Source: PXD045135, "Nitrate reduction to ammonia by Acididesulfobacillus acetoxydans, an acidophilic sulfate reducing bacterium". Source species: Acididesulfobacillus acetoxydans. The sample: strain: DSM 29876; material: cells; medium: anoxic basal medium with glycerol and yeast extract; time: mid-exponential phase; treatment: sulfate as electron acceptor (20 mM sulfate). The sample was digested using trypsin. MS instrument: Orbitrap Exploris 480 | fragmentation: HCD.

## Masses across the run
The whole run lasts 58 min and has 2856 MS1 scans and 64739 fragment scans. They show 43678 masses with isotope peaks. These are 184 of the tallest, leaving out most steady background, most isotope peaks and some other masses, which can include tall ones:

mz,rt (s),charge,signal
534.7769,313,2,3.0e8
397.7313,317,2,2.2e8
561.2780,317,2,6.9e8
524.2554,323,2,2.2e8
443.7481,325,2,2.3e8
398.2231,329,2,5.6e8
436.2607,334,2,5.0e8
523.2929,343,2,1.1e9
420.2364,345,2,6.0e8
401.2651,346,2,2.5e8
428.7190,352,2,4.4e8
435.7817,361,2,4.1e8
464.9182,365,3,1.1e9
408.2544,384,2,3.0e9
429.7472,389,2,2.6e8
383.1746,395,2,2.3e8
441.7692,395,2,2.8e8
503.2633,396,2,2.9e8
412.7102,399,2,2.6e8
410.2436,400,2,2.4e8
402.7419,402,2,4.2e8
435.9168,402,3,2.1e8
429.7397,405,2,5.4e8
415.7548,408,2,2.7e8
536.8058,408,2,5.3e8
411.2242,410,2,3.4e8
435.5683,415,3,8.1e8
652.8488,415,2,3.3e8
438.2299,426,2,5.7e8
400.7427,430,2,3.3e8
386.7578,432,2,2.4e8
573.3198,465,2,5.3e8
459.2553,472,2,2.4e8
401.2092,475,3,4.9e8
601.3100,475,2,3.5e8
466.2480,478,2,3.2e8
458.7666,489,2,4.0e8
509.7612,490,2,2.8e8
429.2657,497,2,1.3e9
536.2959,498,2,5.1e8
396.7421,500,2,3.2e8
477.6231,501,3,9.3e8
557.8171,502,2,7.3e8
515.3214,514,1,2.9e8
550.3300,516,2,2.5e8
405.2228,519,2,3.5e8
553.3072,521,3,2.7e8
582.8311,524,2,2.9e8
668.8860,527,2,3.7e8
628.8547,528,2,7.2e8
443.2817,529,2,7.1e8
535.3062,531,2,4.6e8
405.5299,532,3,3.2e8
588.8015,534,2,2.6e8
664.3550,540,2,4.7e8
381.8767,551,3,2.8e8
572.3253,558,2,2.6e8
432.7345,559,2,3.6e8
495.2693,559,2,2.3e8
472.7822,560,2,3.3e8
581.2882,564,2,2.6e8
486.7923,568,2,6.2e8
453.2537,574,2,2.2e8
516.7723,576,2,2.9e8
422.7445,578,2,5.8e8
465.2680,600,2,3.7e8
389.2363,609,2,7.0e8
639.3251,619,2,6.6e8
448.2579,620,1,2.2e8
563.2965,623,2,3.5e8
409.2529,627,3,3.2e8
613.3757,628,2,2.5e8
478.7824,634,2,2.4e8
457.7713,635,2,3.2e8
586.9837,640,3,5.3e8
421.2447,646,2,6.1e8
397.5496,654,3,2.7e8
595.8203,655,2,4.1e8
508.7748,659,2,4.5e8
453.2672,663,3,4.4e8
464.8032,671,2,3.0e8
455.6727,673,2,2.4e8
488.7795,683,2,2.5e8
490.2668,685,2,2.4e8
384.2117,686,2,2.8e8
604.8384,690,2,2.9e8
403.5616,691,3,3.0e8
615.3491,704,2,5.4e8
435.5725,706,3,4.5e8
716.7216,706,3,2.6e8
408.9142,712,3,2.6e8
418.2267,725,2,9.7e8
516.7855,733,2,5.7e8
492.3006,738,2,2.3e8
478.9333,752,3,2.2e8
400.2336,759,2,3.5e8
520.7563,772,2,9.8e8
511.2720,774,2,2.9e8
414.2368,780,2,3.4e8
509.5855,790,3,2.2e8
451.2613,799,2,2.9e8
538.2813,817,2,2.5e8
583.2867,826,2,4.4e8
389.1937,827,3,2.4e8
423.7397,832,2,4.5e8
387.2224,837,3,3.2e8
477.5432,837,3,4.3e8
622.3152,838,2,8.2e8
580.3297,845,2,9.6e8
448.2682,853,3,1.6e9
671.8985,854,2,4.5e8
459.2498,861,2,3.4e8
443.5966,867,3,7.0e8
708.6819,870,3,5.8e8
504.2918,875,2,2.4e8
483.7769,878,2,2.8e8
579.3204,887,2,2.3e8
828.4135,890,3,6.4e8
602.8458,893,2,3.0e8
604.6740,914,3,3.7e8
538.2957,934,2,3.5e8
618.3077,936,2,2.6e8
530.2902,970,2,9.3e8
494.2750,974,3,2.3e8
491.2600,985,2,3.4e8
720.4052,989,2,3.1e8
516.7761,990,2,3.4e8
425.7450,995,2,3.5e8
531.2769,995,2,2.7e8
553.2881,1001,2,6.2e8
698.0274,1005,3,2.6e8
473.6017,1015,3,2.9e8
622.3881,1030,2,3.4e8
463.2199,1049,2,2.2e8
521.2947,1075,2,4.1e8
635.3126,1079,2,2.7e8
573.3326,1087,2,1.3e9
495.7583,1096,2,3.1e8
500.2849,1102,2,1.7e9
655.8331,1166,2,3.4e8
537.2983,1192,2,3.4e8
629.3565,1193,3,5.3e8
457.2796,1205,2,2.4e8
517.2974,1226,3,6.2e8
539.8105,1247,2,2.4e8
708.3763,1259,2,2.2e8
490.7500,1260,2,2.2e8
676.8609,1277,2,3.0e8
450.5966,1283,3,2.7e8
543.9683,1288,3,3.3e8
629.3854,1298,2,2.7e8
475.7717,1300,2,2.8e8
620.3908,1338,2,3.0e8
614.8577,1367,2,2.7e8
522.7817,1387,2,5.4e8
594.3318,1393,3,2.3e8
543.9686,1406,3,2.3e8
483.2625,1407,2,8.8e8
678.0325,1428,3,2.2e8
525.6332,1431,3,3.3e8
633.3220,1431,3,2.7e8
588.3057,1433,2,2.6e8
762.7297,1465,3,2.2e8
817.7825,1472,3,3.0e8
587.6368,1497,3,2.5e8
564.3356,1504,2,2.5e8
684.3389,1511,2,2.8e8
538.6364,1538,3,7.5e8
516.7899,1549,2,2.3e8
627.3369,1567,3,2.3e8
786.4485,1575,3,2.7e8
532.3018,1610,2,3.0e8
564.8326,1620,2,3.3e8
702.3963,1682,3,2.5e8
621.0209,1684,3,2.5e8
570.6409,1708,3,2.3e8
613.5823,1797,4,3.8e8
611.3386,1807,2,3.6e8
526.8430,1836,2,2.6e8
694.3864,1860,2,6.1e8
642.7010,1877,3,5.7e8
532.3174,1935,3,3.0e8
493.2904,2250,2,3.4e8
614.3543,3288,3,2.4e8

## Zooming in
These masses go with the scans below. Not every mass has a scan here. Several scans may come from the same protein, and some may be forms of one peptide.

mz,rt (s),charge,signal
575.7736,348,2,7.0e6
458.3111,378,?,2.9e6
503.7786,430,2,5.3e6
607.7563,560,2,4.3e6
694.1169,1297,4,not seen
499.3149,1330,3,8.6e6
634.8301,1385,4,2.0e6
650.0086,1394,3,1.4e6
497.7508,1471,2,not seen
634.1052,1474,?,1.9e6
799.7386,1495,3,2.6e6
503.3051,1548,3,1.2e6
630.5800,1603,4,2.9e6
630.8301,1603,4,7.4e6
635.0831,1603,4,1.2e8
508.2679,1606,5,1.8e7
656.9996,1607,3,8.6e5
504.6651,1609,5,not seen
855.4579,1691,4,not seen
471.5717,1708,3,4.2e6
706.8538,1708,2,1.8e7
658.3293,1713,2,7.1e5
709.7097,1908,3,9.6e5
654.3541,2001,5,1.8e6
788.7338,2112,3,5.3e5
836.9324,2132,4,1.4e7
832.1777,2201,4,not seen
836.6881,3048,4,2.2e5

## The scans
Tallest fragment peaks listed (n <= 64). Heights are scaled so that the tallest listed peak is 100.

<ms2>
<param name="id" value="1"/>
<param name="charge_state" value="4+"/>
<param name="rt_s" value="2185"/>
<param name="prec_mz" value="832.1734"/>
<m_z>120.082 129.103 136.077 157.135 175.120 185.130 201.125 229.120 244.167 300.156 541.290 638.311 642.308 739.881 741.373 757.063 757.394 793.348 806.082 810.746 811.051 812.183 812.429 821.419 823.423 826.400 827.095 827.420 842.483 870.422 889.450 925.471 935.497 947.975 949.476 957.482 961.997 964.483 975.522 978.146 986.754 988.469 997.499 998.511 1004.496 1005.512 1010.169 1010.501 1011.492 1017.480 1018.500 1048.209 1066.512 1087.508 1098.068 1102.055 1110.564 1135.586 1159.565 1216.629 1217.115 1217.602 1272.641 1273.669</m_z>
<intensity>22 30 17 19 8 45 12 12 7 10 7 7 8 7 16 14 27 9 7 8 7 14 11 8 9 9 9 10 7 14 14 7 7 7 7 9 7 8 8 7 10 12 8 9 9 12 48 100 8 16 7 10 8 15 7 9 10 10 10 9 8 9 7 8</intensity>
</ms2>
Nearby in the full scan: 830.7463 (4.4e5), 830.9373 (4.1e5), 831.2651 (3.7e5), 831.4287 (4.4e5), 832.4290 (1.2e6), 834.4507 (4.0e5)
Marked peaks:
120.082: imm. F
157.135: a2
175.120: y1
185.130: b2
300.156: int(GEL)
642.308: y6
739.881: b14(2+)
741.373: y7
870.422: y8
1010.169: y28(3+)
1010.501: y28(3+) 13C
1017.480: y9
1066.512: y19(2+)
1102.055: y20(2+)
1159.565: y21(2+)
1217.602: y11
1272.641: y23(2+)
Putative peptide: IAIPSNGELLDAHFGRAQAFTVFEVD[-18.0106]GNQAR
How sure: 0.35
Competing matches: other, 0.65

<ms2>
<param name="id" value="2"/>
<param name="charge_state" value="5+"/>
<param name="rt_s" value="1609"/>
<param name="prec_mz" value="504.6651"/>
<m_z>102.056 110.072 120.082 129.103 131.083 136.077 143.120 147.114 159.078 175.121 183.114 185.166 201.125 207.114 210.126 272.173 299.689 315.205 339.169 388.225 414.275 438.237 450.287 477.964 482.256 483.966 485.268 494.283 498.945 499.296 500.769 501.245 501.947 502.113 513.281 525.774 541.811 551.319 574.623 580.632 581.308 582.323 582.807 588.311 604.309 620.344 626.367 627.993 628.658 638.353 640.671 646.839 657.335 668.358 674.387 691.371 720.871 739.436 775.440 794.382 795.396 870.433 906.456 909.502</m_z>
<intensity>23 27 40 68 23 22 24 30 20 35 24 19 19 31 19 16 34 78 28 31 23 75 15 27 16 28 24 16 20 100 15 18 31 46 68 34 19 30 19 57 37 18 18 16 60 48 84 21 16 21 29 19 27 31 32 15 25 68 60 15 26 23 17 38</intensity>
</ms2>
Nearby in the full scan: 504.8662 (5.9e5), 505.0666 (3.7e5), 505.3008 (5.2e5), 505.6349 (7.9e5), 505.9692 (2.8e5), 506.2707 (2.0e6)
Marked peaks:
102.056: imm. E
110.072: imm. H
120.082: imm. F
175.121: y1
210.126: b2-H2O
339.169: b3-H2O
438.237: b4-H2O
450.287: y3
551.319: b5-H2O
580.632: y15(3+)
588.311: y10(2+)
604.309: y16(3+)
620.344: b6-H2O
627.993: y17(3+)
638.353: b6
668.358: y5
691.371: b7-H2O
720.871: y12(2+)
870.433: y15(2+)
909.502: y8
Putative peptide: QVEVLS[-18.0106]AAGLEHQHEGLASMFKR
How sure: 0.45
Competing matches: QVE[-18.0106]VLSAAGLEHQHEGLASMFKR, 0.40; other, 0.15

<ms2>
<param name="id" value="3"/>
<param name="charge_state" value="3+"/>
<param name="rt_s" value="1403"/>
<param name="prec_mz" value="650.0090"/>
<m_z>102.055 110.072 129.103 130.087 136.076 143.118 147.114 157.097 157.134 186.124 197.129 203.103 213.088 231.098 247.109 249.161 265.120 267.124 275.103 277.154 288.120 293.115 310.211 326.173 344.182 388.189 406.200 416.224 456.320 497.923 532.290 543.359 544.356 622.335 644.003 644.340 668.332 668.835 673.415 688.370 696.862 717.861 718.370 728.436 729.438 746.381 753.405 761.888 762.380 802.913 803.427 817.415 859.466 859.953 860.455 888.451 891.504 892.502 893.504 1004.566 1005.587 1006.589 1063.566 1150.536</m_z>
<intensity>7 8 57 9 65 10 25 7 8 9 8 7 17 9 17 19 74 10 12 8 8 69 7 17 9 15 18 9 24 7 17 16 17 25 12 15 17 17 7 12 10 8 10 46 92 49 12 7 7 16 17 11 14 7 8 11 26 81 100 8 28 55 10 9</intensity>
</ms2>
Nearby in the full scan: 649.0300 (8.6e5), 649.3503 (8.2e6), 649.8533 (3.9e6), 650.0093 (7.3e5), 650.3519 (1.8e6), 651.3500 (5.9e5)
Marked peaks:
102.055: a1
203.103: a2
213.088: b2-H2O
231.098: b2
326.173: b3-H2O
344.182: b3
416.224: y4
644.003: precursor-H2O(3+)
644.340: precursor-NH3(3+)
668.332: y13(2+)
668.835: y13(2+) 13C
688.370: y7
717.861: y14(2+)
746.381: y15(2+)
802.913: y16(2+)
817.415: y8
859.466: y17(2+)
888.451: y9
1150.536: y11
Putative peptide: ETLIGVGKMMAESGKSPGR
How sure: 0.99

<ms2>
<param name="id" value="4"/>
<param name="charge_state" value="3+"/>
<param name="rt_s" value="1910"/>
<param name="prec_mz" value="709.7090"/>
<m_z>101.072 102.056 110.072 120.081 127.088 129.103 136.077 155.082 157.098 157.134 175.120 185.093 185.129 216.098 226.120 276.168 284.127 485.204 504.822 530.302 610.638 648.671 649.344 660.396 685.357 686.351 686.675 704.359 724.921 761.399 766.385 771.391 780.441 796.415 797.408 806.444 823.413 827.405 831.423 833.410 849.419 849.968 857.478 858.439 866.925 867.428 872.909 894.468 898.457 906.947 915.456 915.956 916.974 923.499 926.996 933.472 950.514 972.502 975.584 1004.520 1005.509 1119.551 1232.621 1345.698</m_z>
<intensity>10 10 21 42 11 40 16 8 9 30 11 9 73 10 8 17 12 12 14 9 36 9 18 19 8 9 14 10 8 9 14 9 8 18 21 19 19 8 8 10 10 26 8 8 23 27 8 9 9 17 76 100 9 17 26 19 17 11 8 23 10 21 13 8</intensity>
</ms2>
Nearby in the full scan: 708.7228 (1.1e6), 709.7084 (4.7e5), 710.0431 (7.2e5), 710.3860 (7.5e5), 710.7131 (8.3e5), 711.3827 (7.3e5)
Marked peaks:
101.072: imm. Q
102.056: imm. E
110.072: imm. H
120.081: imm. F
157.134: a2
185.129: b2
485.204: int(PSNGE)
610.638: y17(3+)
649.344: y6
766.385: y14(2+)
796.415: y7
823.413: y15(2+)
866.925: y16(2+)
867.428: y16(2+) 13C
906.947: y17-NH3(2+)
915.456: y17(2+)
915.956: y17(2+) 13C
933.472: y8
972.502: b19-H2O(2+)
1004.520: y9
1119.551: y10
1232.621: y11
1345.698: y12
Putative peptide: IAIPSNGELLDAHFGRAQAF
How sure: 0.99

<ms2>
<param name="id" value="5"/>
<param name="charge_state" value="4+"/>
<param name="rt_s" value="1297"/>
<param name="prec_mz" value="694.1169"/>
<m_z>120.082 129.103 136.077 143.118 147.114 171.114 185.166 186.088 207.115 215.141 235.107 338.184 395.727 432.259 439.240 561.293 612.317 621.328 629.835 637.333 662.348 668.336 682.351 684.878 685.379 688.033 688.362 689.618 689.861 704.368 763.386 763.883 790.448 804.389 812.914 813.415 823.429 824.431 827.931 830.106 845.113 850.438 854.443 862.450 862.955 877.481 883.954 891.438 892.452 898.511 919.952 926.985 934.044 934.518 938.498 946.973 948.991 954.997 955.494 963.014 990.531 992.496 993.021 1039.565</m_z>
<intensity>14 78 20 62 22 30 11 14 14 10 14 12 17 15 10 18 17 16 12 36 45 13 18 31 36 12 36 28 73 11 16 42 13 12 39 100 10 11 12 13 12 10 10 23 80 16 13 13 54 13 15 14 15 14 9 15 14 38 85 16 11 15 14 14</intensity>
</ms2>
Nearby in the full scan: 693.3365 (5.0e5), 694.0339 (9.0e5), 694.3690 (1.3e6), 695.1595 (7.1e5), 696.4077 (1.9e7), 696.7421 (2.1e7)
Marked peaks:
215.141: a2
395.727: y7(2+)
432.259: y4
439.240: y8(2+)
561.293: y5
662.348: y6
689.618: precursor-H2O(4+)
689.861: precursor-NH3(4+)
790.448: y7
827.931: b15(2+)
877.481: y8
892.452: b16(2+)
948.991: b17(2+)
992.496: b18(2+)
Putative peptide: EIPERESLGREISGTEISKTESLGR
How sure: 0.90

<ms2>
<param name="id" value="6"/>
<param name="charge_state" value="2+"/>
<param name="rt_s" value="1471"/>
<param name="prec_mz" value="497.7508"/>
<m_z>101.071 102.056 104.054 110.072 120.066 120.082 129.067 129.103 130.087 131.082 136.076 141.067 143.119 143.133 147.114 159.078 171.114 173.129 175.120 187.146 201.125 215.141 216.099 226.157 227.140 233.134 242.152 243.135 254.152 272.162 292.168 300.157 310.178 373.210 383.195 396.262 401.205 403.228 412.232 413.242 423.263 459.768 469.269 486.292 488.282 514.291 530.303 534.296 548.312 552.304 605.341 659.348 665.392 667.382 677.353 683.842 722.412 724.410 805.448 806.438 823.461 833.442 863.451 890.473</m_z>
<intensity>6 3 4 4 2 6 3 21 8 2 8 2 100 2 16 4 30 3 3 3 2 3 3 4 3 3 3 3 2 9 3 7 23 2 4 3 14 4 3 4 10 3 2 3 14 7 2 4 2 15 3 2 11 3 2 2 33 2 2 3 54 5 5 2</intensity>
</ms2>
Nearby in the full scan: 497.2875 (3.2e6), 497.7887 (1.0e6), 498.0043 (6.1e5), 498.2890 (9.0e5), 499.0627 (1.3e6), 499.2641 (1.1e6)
Marked peaks: no ion series assigned
Putative peptide: not identified
Seems to contain ions of: GLTGLEIYK, 2+, precursor 497.29. Ions: y1 147.114, b2 171.114, b3 272.162, y2 310.178, y3 423.263, y4 552.304, y5 665.392, y6 722.412, y7 823.461

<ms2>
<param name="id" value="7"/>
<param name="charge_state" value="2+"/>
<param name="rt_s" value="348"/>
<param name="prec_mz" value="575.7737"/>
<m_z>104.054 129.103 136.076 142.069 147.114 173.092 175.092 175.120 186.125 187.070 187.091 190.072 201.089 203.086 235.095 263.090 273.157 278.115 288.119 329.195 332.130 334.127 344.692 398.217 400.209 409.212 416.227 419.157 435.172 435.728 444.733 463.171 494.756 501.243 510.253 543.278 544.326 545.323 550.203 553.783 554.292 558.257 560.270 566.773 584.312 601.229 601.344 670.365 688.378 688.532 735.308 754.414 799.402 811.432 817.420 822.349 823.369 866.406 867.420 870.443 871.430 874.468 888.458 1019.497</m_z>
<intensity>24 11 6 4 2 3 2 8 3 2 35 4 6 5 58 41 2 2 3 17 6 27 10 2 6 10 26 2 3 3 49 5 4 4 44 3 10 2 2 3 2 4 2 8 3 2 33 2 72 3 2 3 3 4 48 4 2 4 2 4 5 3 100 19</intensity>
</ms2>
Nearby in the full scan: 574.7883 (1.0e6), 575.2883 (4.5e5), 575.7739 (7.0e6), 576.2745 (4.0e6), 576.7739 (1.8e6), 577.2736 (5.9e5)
Compared with scan 3, the neutral mass is about 797.47 Da lighter. The peaks in common include scan 3's y4, y7, y8 and y9.
Marked peaks:
104.054: imm. M
173.092: int(AE-CO)
175.092: int(MA-CO)
175.120: y1
186.125: int(GK)
201.089: int(AE)
203.086: int(MA)
235.095: a2
263.090: b2
273.157: int(SGK)
288.119: int(AES)
329.195: y3
332.130: int(MAE)
334.127: b3
344.692: y7(2+)
398.217: y4-H2O
400.209: y8-H2O(2+)
409.212: y8(2+)
416.227: y4
435.172: a4
435.728: y9-H2O(2+)
444.733: y9(2+)
463.171: b4
501.243: y10-H2O(2+)
510.253: y10(2+)
544.326: y5
550.203: b5
566.773: precursor-H2O(2+)
584.312: y6-NH3
601.344: y6
670.365: y7-H2O
688.378: y7
799.402: y8-H2O
817.420: y8
822.349: b8
870.443: y9-H2O
871.430: y9-NH3
888.458: y9
1019.497: y10
Putative peptide: MMAESGKSPGR
How sure: 0.99

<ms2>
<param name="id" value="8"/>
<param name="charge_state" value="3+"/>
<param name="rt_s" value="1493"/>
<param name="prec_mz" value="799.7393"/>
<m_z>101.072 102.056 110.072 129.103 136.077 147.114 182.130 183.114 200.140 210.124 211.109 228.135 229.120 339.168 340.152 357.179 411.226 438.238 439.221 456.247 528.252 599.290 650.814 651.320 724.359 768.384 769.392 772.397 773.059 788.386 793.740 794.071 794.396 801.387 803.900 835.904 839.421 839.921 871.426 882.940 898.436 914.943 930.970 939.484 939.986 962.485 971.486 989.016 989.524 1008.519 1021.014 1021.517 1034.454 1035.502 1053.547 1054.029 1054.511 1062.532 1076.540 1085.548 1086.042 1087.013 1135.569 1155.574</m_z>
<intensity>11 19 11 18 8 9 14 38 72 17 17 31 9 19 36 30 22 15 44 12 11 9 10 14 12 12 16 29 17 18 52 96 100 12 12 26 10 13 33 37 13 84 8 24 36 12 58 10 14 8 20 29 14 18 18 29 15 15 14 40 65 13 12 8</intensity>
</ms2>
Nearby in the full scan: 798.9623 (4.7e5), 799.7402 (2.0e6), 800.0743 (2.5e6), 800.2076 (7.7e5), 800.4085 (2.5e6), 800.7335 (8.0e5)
Marked peaks:
101.072: a1
102.056: imm. E
110.072: imm. H
129.103: y1-H2O
147.114: y1
200.140: a2
210.124: b2-H2O
211.109: b2-NH3
228.135: b2
229.120: int(VE)
339.168: b3-H2O
340.152: b3-NH3
357.179: b3
438.238: b4-H2O
439.221: b4-NH3
456.247: b4
528.252: y4
599.290: y5
650.814: y11(2+)
651.320: y11(2+) 13C
769.392: y7
793.740: precursor-H2O(3+)
794.071: precursor-NH3(3+)
835.904: y15(2+)
839.421: y16-CH4SO(2+)
839.921: y16-CH4SO(2+) 13C
871.426: y16(2+)
882.940: y17-CH4SO(2+)
898.436: y8
914.943: y17(2+)
939.484: y18-CH4SO(2+)
939.986: y18-CH4SO(2+) 13C
962.485: y18-H2O(2+)
971.486: y18(2+)
989.016: y19-CH4SO(2+)
989.524: y19-CH4SO(2+) 13C
1021.014: y19(2+)
1021.517: y19(2+) 13C
1035.502: y9
1053.547: y20-CH4SO(2+)
1076.540: y20-H2O(2+)
1085.548: y20(2+)
1086.042: y20(2+) 13C
Putative peptide: QVEVLSAAGLEHQHEGLASM[+15.9949]FK
How sure: 0.99

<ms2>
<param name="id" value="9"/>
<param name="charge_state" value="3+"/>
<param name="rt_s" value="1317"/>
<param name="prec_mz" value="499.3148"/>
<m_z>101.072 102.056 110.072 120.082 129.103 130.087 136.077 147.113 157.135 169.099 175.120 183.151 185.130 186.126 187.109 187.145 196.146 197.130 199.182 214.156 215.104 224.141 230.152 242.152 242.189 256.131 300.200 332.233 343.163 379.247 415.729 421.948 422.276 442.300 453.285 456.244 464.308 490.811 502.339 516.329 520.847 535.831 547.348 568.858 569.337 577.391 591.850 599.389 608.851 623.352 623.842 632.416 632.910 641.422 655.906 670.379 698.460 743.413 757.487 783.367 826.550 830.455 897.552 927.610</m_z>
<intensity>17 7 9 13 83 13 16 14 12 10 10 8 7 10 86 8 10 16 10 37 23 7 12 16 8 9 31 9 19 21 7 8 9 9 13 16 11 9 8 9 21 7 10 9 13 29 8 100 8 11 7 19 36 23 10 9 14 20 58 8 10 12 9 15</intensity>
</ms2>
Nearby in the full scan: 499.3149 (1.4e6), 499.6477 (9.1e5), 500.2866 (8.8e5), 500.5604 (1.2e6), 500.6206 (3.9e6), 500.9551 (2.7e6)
Marked peaks:
101.072: imm. Q
129.103: y1-H2O
130.087: y1-NH3
147.113: y1
186.126: int(GK)
187.109: a2
197.130: int(VP)
214.156: int(QL-CO)
215.104: b2
230.152: int(TK)
242.152: int(QL)
300.200: y6(2+)
332.233: y3
343.163: b3
453.285: int(PGIGK)
456.244: b4
464.308: y9(2+)
502.339: y5
520.847: y10(2+)
569.337: b5
577.391: y11(2+)
599.389: y6
632.416: y12-H2O(2+)
632.910: y12-NH3(2+)
641.422: y12(2+)
670.379: b6
698.460: y7
826.550: y8
897.552: b8
927.610: y9
Putative peptide: DVQLLTKVPGIGKK
How sure: 0.99

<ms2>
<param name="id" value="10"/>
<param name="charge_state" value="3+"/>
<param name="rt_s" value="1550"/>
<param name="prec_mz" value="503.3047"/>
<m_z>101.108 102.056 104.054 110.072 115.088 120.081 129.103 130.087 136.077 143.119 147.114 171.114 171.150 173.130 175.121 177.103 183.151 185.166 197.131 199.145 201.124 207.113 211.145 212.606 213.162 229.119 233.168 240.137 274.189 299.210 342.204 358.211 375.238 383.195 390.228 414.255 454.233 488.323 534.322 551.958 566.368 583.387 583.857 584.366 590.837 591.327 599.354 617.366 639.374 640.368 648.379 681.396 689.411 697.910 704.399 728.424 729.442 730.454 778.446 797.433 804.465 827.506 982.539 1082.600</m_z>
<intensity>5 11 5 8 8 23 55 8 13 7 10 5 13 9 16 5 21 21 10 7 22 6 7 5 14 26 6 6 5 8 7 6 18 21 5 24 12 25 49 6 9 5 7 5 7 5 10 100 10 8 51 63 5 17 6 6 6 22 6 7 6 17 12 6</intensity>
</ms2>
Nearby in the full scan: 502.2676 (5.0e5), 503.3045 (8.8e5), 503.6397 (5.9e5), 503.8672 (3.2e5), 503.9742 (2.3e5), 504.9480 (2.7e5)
Marked peaks:
101.108: a1
102.056: imm. E
175.121: y1
211.145: b2-NH3
274.189: y2
299.210: b3
358.211: y3-NH3
375.238: y3
383.195: int(PLGD)
414.255: y7(2+)
488.323: y4
566.368: b6
599.354: y5-H2O
617.366: y5
681.396: b7
730.454: y6
778.446: b8
827.506: y7
Putative peptide: KVAPLGDPIEITVR
How sure: 0.99

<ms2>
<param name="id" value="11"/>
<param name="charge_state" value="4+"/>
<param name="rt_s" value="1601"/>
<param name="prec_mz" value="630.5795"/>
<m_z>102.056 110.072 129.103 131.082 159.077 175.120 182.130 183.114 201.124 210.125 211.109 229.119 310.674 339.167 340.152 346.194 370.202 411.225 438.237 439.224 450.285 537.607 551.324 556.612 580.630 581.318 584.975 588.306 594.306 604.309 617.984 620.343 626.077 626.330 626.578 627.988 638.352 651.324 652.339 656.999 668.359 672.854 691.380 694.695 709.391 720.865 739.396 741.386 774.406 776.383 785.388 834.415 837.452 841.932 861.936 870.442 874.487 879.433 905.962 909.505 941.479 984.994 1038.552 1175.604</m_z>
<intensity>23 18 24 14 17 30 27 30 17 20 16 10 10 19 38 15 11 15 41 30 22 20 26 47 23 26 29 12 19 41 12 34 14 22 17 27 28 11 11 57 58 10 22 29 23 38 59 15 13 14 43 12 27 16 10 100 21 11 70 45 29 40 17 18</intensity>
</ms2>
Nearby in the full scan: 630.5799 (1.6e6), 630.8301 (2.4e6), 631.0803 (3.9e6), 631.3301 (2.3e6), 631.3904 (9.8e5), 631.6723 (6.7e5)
Marked peaks:
102.056: imm. E
110.072: imm. H
131.082: int(SA-CO)
159.077: int(SA)
175.120: y1
183.114: int(LS-H2O)
201.124: int(LS)
210.125: b2-H2O
211.109: b2-NH3
339.167: b3
370.202: y6(2+)
411.225: int(E[-18.0106]VLS)
438.237: b4
450.285: y3
537.607: b15(3+)
551.324: b5
556.612: b16(3+)
580.630: y15(3+)
588.306: y10(2+)
594.306: b17(3+)
604.309: y16(3+)
617.984: b18(3+)
620.343: b6-H2O
626.077: precursor-H2O(4+)
626.330: precursor-H2O(4+) 13C
626.578: precursor-H2O(4+) 13C2
627.988: y17(3+)
638.352: b6
652.339: y11(2+)
656.999: y18(3+)
668.359: y5
672.854: b13(2+)
691.380: b7-H2O
694.695: y19(3+)
709.391: b7
720.865: y12(2+)
739.396: y6
741.386: b14(2+)
776.383: y13-H2O(2+)
785.388: y13(2+)
834.415: b16(2+)
837.452: b9
841.932: y14(2+)
861.936: y15-NH3(2+)
870.442: y15(2+)
905.962: y16(2+)
909.505: y8
941.479: y17(2+)
984.994: y18(2+)
1038.552: y9
1175.604: y10
Putative peptide: QVE[-18.0106]VLSAAGLEHQHEGLASMFKR
How sure: 0.45
Competing matches: QVEVLS[-18.0106]AAGLEHQHEGLASMFKR, 0.35; other, 0.20

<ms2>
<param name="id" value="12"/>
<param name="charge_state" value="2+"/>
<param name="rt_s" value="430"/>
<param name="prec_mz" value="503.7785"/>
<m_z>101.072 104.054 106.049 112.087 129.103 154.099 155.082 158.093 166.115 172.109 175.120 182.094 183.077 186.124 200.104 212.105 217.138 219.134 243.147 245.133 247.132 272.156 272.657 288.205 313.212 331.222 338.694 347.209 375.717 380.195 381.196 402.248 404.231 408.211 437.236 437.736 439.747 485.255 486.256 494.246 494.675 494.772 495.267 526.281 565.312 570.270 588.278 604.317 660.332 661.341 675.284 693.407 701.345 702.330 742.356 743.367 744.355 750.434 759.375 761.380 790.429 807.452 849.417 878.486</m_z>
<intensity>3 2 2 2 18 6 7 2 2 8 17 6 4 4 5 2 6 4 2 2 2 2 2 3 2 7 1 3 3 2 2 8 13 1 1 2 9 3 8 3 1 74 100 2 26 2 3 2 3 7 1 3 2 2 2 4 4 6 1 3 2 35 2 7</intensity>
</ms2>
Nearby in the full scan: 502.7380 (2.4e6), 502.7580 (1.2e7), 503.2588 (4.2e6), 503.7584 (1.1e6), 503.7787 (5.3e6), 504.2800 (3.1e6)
Marked peaks:
101.072: a1
112.087: imm. R-NH3
158.093: y1-NH3
172.109: a2
175.120: y1
182.094: b2-H2O
183.077: b2-NH3
186.124: int(GK)
200.104: b2
243.147: int(GGK)
288.205: y2
338.694: y5-NH3(2+)
347.209: y5(2+)
375.717: y6(2+)
402.248: y3
404.231: y7(2+)
408.211: b8-NH3(2+)
439.747: y8(2+)
494.772: precursor-H2O(2+)
495.267: precursor-NH3(2+)
565.312: y4
588.278: b6-NH3
693.407: y5
701.345: b7-H2O
702.330: b7-NH3
750.434: y6
790.429: y7-NH3
807.452: y7
878.486: y8
Putative peptide: QAGGKYNLR
How sure: 0.99

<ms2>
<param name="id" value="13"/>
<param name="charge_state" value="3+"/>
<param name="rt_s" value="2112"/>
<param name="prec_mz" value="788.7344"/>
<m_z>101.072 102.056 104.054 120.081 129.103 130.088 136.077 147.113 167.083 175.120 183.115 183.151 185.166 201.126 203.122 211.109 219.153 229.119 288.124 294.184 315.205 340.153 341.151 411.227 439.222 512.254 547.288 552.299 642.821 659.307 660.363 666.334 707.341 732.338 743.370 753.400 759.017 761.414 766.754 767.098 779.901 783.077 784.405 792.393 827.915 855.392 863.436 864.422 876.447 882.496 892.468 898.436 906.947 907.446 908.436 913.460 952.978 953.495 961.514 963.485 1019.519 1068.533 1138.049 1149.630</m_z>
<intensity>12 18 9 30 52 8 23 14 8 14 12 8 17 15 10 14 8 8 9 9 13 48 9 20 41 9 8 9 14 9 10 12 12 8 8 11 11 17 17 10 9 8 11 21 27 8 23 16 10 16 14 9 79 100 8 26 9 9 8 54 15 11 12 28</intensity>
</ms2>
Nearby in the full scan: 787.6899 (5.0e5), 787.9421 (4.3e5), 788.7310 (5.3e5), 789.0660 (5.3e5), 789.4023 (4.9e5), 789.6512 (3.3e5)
Marked peaks:
101.072: imm. Q
102.056: imm. E
104.054: imm. M
120.081: imm. F
129.103: y1-H2O
130.088: y1-NH3
147.113: y1
183.115: a2
201.126: int(LS)
211.109: b2
229.119: int(VE)
294.184: y2
340.153: b3
411.227: a4
439.222: b4
512.254: y4
552.299: b5
642.821: y11(2+)
707.341: y12(2+)
753.400: y7
792.393: y14(2+)
827.915: y15(2+)
863.436: y16(2+)
864.422: y8-H2O
898.436: y17-NH3(2+)
906.947: y17(2+)
907.446: y17(2+) 13C
963.485: y18(2+)
1019.519: y9
1068.533: y20-H2O(2+)
Putative peptide: [-17.0265]-QVEVLSAAGLEHQHEGLASMFK
How sure: 0.99

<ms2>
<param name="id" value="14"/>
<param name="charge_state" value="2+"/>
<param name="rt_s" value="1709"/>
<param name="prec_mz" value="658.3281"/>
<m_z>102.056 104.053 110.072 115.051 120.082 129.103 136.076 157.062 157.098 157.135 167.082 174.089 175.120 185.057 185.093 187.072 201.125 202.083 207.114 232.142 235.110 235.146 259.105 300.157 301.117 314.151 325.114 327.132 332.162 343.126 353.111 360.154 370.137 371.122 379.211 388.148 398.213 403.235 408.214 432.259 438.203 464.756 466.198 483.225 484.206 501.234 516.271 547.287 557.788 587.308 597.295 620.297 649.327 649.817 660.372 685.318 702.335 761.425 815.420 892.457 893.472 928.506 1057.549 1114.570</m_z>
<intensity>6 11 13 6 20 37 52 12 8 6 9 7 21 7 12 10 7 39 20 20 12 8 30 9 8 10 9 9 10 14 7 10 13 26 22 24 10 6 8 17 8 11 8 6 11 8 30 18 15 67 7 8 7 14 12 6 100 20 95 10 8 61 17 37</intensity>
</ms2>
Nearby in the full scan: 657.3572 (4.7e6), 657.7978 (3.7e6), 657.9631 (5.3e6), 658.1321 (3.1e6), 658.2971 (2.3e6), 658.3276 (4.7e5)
Marked peaks:
102.056: imm. E
110.072: imm. H
120.082: imm. F
174.089: a2
175.120: y1
185.057: b2-NH3
187.072: int(GE)
202.083: b2
232.142: y2
259.105: b3
300.157: int(GEL)
301.117: int(NGE)
360.154: a4
370.137: b4-H2O
371.122: b4-NH3
379.211: y3
388.148: b4
408.214: y7(2+)
464.756: y8(2+)
483.225: b5-H2O
484.206: b5-NH3
501.234: b5
516.271: y4
557.788: y10(2+)
587.308: y5
597.295: b6-NH3
649.327: precursor-H2O(2+)
649.817: precursor-NH3(2+)
702.335: y6
815.420: y7
928.506: y8
1057.549: y9
1114.570: y10
Putative peptide: SNGELLDAHFGR
How sure: 0.99

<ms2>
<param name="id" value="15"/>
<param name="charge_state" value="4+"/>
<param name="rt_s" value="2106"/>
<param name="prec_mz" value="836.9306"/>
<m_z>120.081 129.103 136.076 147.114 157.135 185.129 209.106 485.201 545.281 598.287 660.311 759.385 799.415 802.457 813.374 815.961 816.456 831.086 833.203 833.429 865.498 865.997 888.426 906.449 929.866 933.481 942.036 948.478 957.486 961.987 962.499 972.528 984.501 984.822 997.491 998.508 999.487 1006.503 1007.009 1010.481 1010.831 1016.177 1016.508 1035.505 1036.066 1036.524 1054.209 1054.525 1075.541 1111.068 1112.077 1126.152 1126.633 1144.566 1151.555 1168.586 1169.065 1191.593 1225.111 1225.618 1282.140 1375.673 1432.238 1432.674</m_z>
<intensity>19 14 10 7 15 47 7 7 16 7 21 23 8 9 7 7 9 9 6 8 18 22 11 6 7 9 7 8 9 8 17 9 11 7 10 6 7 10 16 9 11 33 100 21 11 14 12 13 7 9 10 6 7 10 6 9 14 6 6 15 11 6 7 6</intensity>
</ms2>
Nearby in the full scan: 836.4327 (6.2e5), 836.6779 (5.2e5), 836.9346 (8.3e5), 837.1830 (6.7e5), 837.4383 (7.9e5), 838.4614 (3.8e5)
Marked peaks:
120.081: imm. F
157.135: a2
185.129: b2
485.201: int(PSNGE)
545.281: y5
598.287: int(PSNGEL)
660.311: y6
759.385: y7
888.426: y8
933.481: y17(2+)
972.528: b19-H2O(2+)
998.508: y18-NH3(2+)
1007.009: y18(2+)
1016.177: y28(3+)
1016.508: y28(3+) 13C
1035.505: y9
1075.541: y19(2+)
1111.068: y20(2+)
1168.586: y21(2+)
1225.111: y22(2+)
1225.618: y22(2+) 13C
Putative peptide: IAIPSNGELLDAHFGRAQAFTVFEVDGNQAR via the M+1 peak
How sure: 0.45
Competing matches: IAIPSN[+0.9840]GELLDAHFGRAQAFTVFEVDGNQAR, 0.30; other, 0.25

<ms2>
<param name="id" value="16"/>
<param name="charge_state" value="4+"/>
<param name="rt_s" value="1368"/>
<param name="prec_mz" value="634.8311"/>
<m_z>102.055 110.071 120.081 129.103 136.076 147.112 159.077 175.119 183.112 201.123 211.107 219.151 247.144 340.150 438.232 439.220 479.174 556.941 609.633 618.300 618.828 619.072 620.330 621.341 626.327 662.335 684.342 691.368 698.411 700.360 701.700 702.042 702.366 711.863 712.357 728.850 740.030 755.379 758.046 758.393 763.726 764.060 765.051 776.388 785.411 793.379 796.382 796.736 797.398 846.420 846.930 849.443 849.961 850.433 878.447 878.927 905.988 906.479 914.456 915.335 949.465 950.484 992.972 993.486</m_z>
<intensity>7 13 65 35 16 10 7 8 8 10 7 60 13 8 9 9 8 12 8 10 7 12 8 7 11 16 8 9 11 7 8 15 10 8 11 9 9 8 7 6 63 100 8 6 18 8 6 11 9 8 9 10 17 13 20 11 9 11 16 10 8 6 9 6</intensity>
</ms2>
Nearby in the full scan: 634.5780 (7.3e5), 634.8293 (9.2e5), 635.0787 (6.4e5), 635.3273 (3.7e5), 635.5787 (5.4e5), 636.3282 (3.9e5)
Against scan 13, the neutral mass is about 172.11 Da heavier. The peaks in common include that scan's b2, b3 and b4. Moved by the same mass, divided by the ion's charge: scan 13's y14(2+) to 878.447 (y15(2+) here).
Marked peaks:
102.055: imm. E
110.071: imm. H
120.081: imm. F
175.119: y1
183.112: a2
211.107: b2
340.150: b3
439.220: b4
556.941: b16(3+)
609.633: y16(3+)
618.300: b18(3+)
662.335: y18(3+)
684.342: y5
728.850: y12(2+)
755.379: y6
793.379: y13(2+)
797.398: b15-H2O(2+)
878.447: y15(2+)
949.465: y17(2+)
992.972: y18(2+)
Putative peptide: [-17.0265]-QVEVLSAAGLEHQHEGLASM[+15.9949]FKR
How sure: 0.90
Competing matches: FVADYEIKFGESHGEKPAPTGKK via the M+1 peak, 0.05

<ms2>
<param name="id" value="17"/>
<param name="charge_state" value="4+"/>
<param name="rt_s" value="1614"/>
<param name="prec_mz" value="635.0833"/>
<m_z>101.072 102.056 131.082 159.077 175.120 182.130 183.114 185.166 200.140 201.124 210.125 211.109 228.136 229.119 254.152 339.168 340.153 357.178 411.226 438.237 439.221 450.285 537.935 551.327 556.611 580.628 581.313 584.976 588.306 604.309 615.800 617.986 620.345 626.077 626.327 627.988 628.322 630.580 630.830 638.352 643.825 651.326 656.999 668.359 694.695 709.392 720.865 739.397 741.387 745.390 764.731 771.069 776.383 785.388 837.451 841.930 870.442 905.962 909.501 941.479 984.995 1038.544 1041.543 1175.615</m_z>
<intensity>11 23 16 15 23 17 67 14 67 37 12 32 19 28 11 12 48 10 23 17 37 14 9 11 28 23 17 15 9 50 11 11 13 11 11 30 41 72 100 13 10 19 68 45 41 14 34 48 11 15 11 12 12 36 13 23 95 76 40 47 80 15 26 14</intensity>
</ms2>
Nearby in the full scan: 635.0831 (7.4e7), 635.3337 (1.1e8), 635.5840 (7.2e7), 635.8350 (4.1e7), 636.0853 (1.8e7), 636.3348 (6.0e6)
Relative to scan 8, the neutral mass is about 140.11 Da heavier. Recurring here: scan 8's b2 and b3. Shifted by that mass: that scan's y4 to 668.359 (y5 here), y5 to 739.397 (y6 here), y7 to 909.501 (y8 here), y8 to 1038.544 (y9 here), y9 to 1175.615 (y10 here).
Marked peaks:
101.072: a1
102.056: imm. E
131.082: int(SA-CO)
159.077: int(SA)
175.120: y1
183.114: int(LS-H2O)
200.140: a2
201.124: int(LS)
210.125: b2-H2O
211.109: b2-NH3
228.136: b2
229.119: int(VE)
339.168: b3-H2O
340.153: b3-NH3
357.178: b3
438.237: b4-H2O
439.221: b4-NH3
450.285: y3
551.327: b5-H2O
580.628: y15(3+)
588.306: y10(2+)
604.309: y16(3+)
627.988: y17(3+)
628.322: y17(3+) 13C
630.580: precursor-H2O(4+)
630.830: precursor-NH3(4+)
638.352: b6-H2O
643.825: y11-NH3(2+)
651.326: y5-NH3
656.999: y18(3+)
668.359: y5
694.695: y19(3+)
709.392: b7-H2O
720.865: y12(2+)
739.397: y6
741.387: b14-H2O(2+)
776.383: y13-H2O(2+)
785.388: y13(2+)
837.451: b9-H2O
841.930: y14(2+)
870.442: y15(2+)
905.962: y16(2+)
909.501: y8
941.479: y17(2+)
984.995: y18(2+)
1038.544: y9
1041.543: y19(2+)
1175.615: y10
Putative peptide: QVEVLSAAGLEHQHEGLASMFKR
How sure: 0.99

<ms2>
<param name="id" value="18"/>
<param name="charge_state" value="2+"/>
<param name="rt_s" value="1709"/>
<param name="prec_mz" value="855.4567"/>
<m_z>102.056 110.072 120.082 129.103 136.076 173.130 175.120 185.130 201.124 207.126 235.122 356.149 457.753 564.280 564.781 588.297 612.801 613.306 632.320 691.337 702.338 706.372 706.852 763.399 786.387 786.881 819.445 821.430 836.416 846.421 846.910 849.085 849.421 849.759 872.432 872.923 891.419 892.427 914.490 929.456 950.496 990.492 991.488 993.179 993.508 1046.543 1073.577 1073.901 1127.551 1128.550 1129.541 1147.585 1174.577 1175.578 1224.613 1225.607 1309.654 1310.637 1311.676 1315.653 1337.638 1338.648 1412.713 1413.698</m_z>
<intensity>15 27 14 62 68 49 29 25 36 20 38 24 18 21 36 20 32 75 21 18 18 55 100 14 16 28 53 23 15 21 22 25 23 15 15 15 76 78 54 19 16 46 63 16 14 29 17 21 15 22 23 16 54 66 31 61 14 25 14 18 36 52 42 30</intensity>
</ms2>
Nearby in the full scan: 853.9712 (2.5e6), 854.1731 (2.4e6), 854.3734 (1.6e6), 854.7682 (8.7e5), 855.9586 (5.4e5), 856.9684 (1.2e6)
Relative to scan 4, the neutral mass is about 417.21 Da lighter. The peaks in common include scan 4's b2. Moved by the same mass, divided by the ion's charge: scan 4's y10 to 702.338 (y6 here), y17(2+) to 706.852 (y13(2+) here).
Marked peaks:
102.056: imm. E
110.072: imm. H
120.082: imm. F
175.120: y1
185.130: b2
702.338: y6
706.852: y13(2+)
763.399: y14(2+)
1315.653: y12
1412.713: y13
Putative peptide: IAIPSNGELLDAHFGR
How sure: 0.90

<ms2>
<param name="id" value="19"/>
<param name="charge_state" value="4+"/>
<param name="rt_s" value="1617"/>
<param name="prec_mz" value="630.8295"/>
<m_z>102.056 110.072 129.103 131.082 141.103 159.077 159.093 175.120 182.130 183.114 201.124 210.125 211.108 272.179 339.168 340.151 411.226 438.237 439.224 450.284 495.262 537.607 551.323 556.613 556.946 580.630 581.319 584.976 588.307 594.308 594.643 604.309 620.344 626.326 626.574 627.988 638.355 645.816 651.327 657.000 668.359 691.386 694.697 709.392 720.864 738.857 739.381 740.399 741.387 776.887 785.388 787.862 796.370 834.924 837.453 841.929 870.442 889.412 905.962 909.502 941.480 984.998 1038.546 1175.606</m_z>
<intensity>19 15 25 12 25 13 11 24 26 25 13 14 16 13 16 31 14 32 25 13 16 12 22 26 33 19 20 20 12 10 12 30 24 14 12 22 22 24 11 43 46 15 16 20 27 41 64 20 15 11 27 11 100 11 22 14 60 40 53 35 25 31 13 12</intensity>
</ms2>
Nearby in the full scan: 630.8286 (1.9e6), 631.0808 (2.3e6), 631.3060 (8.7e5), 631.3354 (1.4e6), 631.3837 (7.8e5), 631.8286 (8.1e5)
Compared with scan 16, this peptide measures about 16.01 Da lighter. Shared peaks include scan 16's b2, b3, b4, b16(3+) and y1. Shifted by that mass, divided by the ion's charge: scan 16's y12(2+) to 720.864, y13(2+) to 785.388, y15(2+) to 870.442, y16(3+) to 604.309, y17(2+) to 941.480.
Marked peaks:
102.056: imm. E
110.072: imm. H
131.082: int(SA-CO)
159.077: int(SA)
175.120: y1
183.114: a2
201.124: int(LS)
211.108: b2
340.151: b3
411.226: a4
439.224: b4
450.284: y3
556.946: b16(3+)
580.630: y15(3+)
581.319: y4
588.307: y10(2+)
594.643: b17(3+)
604.309: y16(3+)
626.326: precursor-H2O(4+)
626.574: precursor-NH3(4+)
627.988: y17(3+)
651.327: y5-NH3
657.000: y18(3+)
668.359: y5
694.697: y19(3+)
720.864: y12(2+)
785.388: y13(2+)
841.929: y14(2+)
870.442: y15(2+)
905.962: y16(2+)
909.502: y8
941.480: y17(2+)
984.998: y18(2+)
1038.546: y9
1175.606: y10
Putative peptide: [-17.0265]-QVEVLSAAGLEHQHEGLASMFKR
How sure: 0.99

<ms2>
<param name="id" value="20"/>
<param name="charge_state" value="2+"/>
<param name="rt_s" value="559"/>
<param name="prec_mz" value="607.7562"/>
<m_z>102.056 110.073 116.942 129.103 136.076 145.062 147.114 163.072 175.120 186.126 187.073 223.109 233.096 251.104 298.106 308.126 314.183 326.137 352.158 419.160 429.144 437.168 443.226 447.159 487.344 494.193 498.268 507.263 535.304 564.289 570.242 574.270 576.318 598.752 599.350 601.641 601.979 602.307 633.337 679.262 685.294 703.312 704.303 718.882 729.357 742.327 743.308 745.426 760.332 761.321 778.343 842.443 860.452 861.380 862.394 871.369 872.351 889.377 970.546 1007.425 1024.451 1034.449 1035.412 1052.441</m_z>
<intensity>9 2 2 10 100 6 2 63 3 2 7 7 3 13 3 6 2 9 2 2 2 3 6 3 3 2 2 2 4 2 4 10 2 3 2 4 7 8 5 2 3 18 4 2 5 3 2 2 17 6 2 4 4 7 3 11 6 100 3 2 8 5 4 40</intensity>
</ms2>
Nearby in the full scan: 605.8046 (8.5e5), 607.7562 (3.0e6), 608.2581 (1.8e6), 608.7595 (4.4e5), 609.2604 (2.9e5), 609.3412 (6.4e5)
Marked peaks:
102.056: imm. E
136.076: imm. Y
145.062: y2-H2O
163.072: y2
186.126: b2
187.073: int(EG)
223.109: int(YS-CO)
233.096: int(YS-H2O)
251.104: int(YS)
308.126: y3-H2O
314.183: b3
326.137: y3
352.158: b6(2+)
437.168: y4-H2O
443.226: b4
447.159: int(EMEG)
494.193: y5-H2O
570.242: b10(2+)
574.270: b5
598.752: precursor-H2O(2+)
685.294: b6-H2O
703.312: b6
742.327: b7-H2O
743.308: b7-NH3
760.332: b7
861.380: a8
871.369: b8-H2O
872.351: b8-NH3
889.377: b8
1024.451: a9
1035.412: b9-NH3
1052.441: b9
Putative peptide: KGQEMEGEYSG
How sure: 0.99

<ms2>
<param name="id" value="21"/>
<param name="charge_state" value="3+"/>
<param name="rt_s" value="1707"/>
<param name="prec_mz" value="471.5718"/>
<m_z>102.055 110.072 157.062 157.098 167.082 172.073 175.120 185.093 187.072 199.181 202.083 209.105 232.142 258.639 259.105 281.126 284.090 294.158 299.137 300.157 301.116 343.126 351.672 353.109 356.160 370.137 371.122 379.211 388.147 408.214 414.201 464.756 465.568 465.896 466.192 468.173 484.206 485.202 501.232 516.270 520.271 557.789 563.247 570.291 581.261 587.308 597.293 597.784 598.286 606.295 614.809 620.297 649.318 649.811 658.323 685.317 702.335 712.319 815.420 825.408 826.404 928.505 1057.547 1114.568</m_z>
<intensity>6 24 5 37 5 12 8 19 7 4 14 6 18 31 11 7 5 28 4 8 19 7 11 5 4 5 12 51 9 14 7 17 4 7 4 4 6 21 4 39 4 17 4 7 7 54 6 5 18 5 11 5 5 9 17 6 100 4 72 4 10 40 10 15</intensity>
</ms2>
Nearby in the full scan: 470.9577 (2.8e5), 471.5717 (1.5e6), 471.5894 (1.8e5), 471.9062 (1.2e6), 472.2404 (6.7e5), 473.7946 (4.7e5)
Against scan 14, the neutral mass is about 97.05 Da heavier. Recurring here: that scan's y6, y7, y7(2+), y8, y8(2+), y9, y10 and y10(2+). Moved by the same mass: scan 14's b2 to 299.137 (b3 here), b3 to 356.160 (b4 here), b4 to 485.202 (b5 here), b5 to 598.286 (b6 here).
Marked peaks:
102.055: imm. E
110.072: imm. H
157.098: a2
167.082: b2-H2O
172.073: int(NG)
175.120: y1
185.093: b2
187.072: int(GE)
202.083: int(SN)
209.105: int(AH)
232.142: y2
258.639: y4(2+)
259.105: int(SNG)
281.126: b3-H2O
294.158: y5(2+)
299.137: b3
300.157: int(GEL)
301.116: int(NGE)
351.672: y6(2+)
356.160: b4
379.211: y3
388.147: int(SNGE)
408.214: y7(2+)
414.201: int(NGEL)
464.756: y8(2+)
465.568: precursor-H2O(3+)
465.896: precursor-NH3(3+)
468.173: b5-NH3
485.202: b5
516.270: y4
520.271: y9-H2O(2+)
557.789: y10(2+)
570.291: a6
581.261: b6-NH3
587.308: y5
598.286: b6
606.295: y11-NH3(2+)
614.809: y11(2+)
649.318: y12-H2O(2+)
649.811: y12-NH3(2+)
658.323: y12(2+)
702.335: y6
815.420: y7
826.404: b8
928.505: y8
1057.547: y9
1114.568: y10
Putative peptide: PSNGELLDAHFGR
How sure: 0.99

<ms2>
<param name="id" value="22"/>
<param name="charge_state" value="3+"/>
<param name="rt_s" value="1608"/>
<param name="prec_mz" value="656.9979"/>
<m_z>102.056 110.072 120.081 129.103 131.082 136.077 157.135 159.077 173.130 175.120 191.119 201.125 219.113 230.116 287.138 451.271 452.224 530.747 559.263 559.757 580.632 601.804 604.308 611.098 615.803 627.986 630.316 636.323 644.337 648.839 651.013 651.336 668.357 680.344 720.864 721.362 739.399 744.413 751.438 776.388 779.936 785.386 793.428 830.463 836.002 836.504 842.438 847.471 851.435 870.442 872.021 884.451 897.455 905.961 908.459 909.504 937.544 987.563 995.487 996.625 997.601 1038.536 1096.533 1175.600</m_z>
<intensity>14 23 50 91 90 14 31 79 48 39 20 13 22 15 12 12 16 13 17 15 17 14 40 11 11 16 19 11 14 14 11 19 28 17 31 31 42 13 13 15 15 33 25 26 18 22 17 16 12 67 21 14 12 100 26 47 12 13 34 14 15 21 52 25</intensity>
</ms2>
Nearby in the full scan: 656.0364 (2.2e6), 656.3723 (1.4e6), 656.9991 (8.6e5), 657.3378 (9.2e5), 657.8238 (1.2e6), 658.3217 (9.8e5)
Relative to scan 17, this peptide measures about 568.33 Da lighter. Recurring here: that scan's y10, y12(2+), y13(2+), y15(2+), y15(3+), y16(2+), y16(3+) and y17(3+).
Marked peaks:
102.056: imm. E
110.072: imm. H
120.081: imm. F
131.082: a2
159.077: b2
175.120: y1
230.116: b3
287.138: b4
530.747: b10(2+)
559.263: b11(2+)
580.632: y15(3+)
604.308: y16(3+)
615.803: b12(2+)
627.986: y17(3+)
651.336: y5-NH3
668.357: y5
720.864: y12(2+)
721.362: y12(2+) 13C
739.399: y6
776.388: y13-H2O(2+)
785.386: y13(2+)
870.442: y15(2+)
897.455: y16-NH3(2+)
905.961: y16(2+)
909.504: y8
1038.536: y9
1175.600: y10
Putative peptide: SAAGLEHQHEGLASMFKR
How sure: 0.99

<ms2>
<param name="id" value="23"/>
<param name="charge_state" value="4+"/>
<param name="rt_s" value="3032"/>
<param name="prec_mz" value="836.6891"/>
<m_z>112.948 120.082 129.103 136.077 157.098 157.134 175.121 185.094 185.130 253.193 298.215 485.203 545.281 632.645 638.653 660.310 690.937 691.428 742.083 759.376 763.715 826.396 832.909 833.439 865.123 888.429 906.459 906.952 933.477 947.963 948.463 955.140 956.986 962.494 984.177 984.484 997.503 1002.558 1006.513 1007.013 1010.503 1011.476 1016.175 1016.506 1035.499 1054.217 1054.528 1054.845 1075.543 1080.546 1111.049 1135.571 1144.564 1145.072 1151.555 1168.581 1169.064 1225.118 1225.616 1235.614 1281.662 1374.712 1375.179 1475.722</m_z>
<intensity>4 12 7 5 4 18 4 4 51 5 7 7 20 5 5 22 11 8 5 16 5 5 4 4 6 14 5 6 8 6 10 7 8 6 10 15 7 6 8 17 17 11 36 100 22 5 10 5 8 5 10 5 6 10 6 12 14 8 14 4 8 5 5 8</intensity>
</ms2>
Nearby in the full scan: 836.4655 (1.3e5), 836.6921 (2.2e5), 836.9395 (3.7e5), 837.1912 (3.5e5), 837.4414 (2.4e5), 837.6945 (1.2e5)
Marked peaks:
120.082: imm. F
157.098: int(PS-CO)
157.134: a2
175.121: y1
185.094: int(PS)
185.130: b2
298.215: b3
485.203: int(PSNGE)
545.281: y5
660.310: y6
759.376: y7
888.429: y8
933.477: y17(2+)
1007.013: y18(2+)
1016.175: y28(3+)
1016.506: y28(3+) 13C
1035.499: y9
1075.543: y19(2+)
1111.049: y20(2+)
1168.581: y21(2+)
1225.118: y22(2+)
1225.616: y22(2+) 13C
1235.614: y11
1281.662: y23(2+)
Putative peptide: IAIPSNGELLDAHFGRAQAFTVFEVDGNQAR
How sure: 0.90

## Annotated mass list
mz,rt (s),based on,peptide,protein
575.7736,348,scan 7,MMAESGKSPGR,proC
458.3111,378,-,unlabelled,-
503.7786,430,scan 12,QAGGKYNLR,proC
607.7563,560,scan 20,KGQEMEGEYSG,proC
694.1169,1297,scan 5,EIPERESLGREISGTEISKTESLGR,Polysaccharide biosynthesis C-terminal domain protein (A0A8S0W694)
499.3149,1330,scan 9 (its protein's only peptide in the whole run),DVQLLTKVPGIGKK,ruvA (rests on one peptide)
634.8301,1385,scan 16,[-17.0265]-QVEVLSAAGLEHQHEGLASM[+15.9949]FKR,Dinitrogenase iron-molybdenum cofactor (A0A8S0Y279)
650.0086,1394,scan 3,ETLIGVGKMMAESGKSPGR,proC
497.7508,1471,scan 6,unlabelled,-
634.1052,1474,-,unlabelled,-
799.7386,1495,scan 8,QVEVLSAAGLEHQHEGLASM[+15.9949]FK,Dinitrogenase iron-molybdenum cofactor (A0A8S0Y279)
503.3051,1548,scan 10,KVAPLGDPIEITVR,FeoA domain (A0A8S0W8N6)
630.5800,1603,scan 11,QVE[-18.0106]VLSAAGLEHQHEGLASMFKR (only a guess),"Dinitrogenase iron-molybdenum cofactor (A0A8S0Y279), if the peptide is right"
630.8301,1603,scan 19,[-17.0265]-QVEVLSAAGLEHQHEGLASMFKR,Dinitrogenase iron-molybdenum cofactor (A0A8S0Y279)
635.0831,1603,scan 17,QVEVLSAAGLEHQHEGLASMFKR,Dinitrogenase iron-molybdenum cofactor (A0A8S0Y279)
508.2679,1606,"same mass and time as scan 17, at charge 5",QVEVLSAAGLEHQHEGLASMFKR,Dinitrogenase iron-molybdenum cofactor (A0A8S0Y279)
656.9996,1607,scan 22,SAAGLEHQHEGLASMFKR,Dinitrogenase iron-molybdenum cofactor (A0A8S0Y279)
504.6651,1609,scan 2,QVEVLS[-18.0106]AAGLEHQHEGLASMFKR (site uncertain),Dinitrogenase iron-molybdenum cofactor (A0A8S0Y279)
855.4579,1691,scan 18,IAIPSNGELLDAHFGR,Dinitrogenase iron-molybdenum cofactor (A0A8S0Y279)
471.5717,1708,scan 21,PSNGELLDAHFGR,Dinitrogenase iron-molybdenum cofactor (A0A8S0Y279)
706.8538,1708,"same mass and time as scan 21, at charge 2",PSNGELLDAHFGR,Dinitrogenase iron-molybdenum cofactor (A0A8S0Y279)
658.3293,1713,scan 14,SNGELLDAHFGR,Dinitrogenase iron-molybdenum cofactor (A0A8S0Y279)
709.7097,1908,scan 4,IAIPSNGELLDAHFGRAQAF,Dinitrogenase iron-molybdenum cofactor (A0A8S0Y279)
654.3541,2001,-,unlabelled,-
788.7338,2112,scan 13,[-17.0265]-QVEVLSAAGLEHQHEGLASMFK,Dinitrogenase iron-molybdenum cofactor (A0A8S0Y279)
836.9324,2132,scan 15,IAIPSNGELLDAHFGRAQAFTVFEVDGNQAR via the M+1 peak (only a guess),"Dinitrogenase iron-molybdenum cofactor (A0A8S0Y279), if the peptide is right"
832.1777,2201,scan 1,IAIPSNGELLDAHFGRAQAFTVFEVD[-18.0106]GNQAR (only a guess),"Dinitrogenase iron-molybdenum cofactor (A0A8S0Y279), if the peptide is right"
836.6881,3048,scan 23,IAIPSNGELLDAHFGRAQAFTVFEVDGNQAR,Dinitrogenase iron-molybdenum cofactor (A0A8S0Y279)

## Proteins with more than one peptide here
- Scans 2, 4, 8, 13, 14, 16, 17, 18, 19, 21, 22 and 23: 8 peptides of Dinitrogenase iron-molybdenum cofactor (DEACI_1028, A0A8S0Y279). These scans cover residues 6-59 of its 118 residues. Scans 1, 11 and 15 may belong here too.
- Scans 3, 7, 12 and 20: 4 peptides of Pyrroline-5-carboxylate reductase (proC, A0A8S0X5I1). These scans cover residues 43-51, 227-245 and 283-293 of its 293 residues.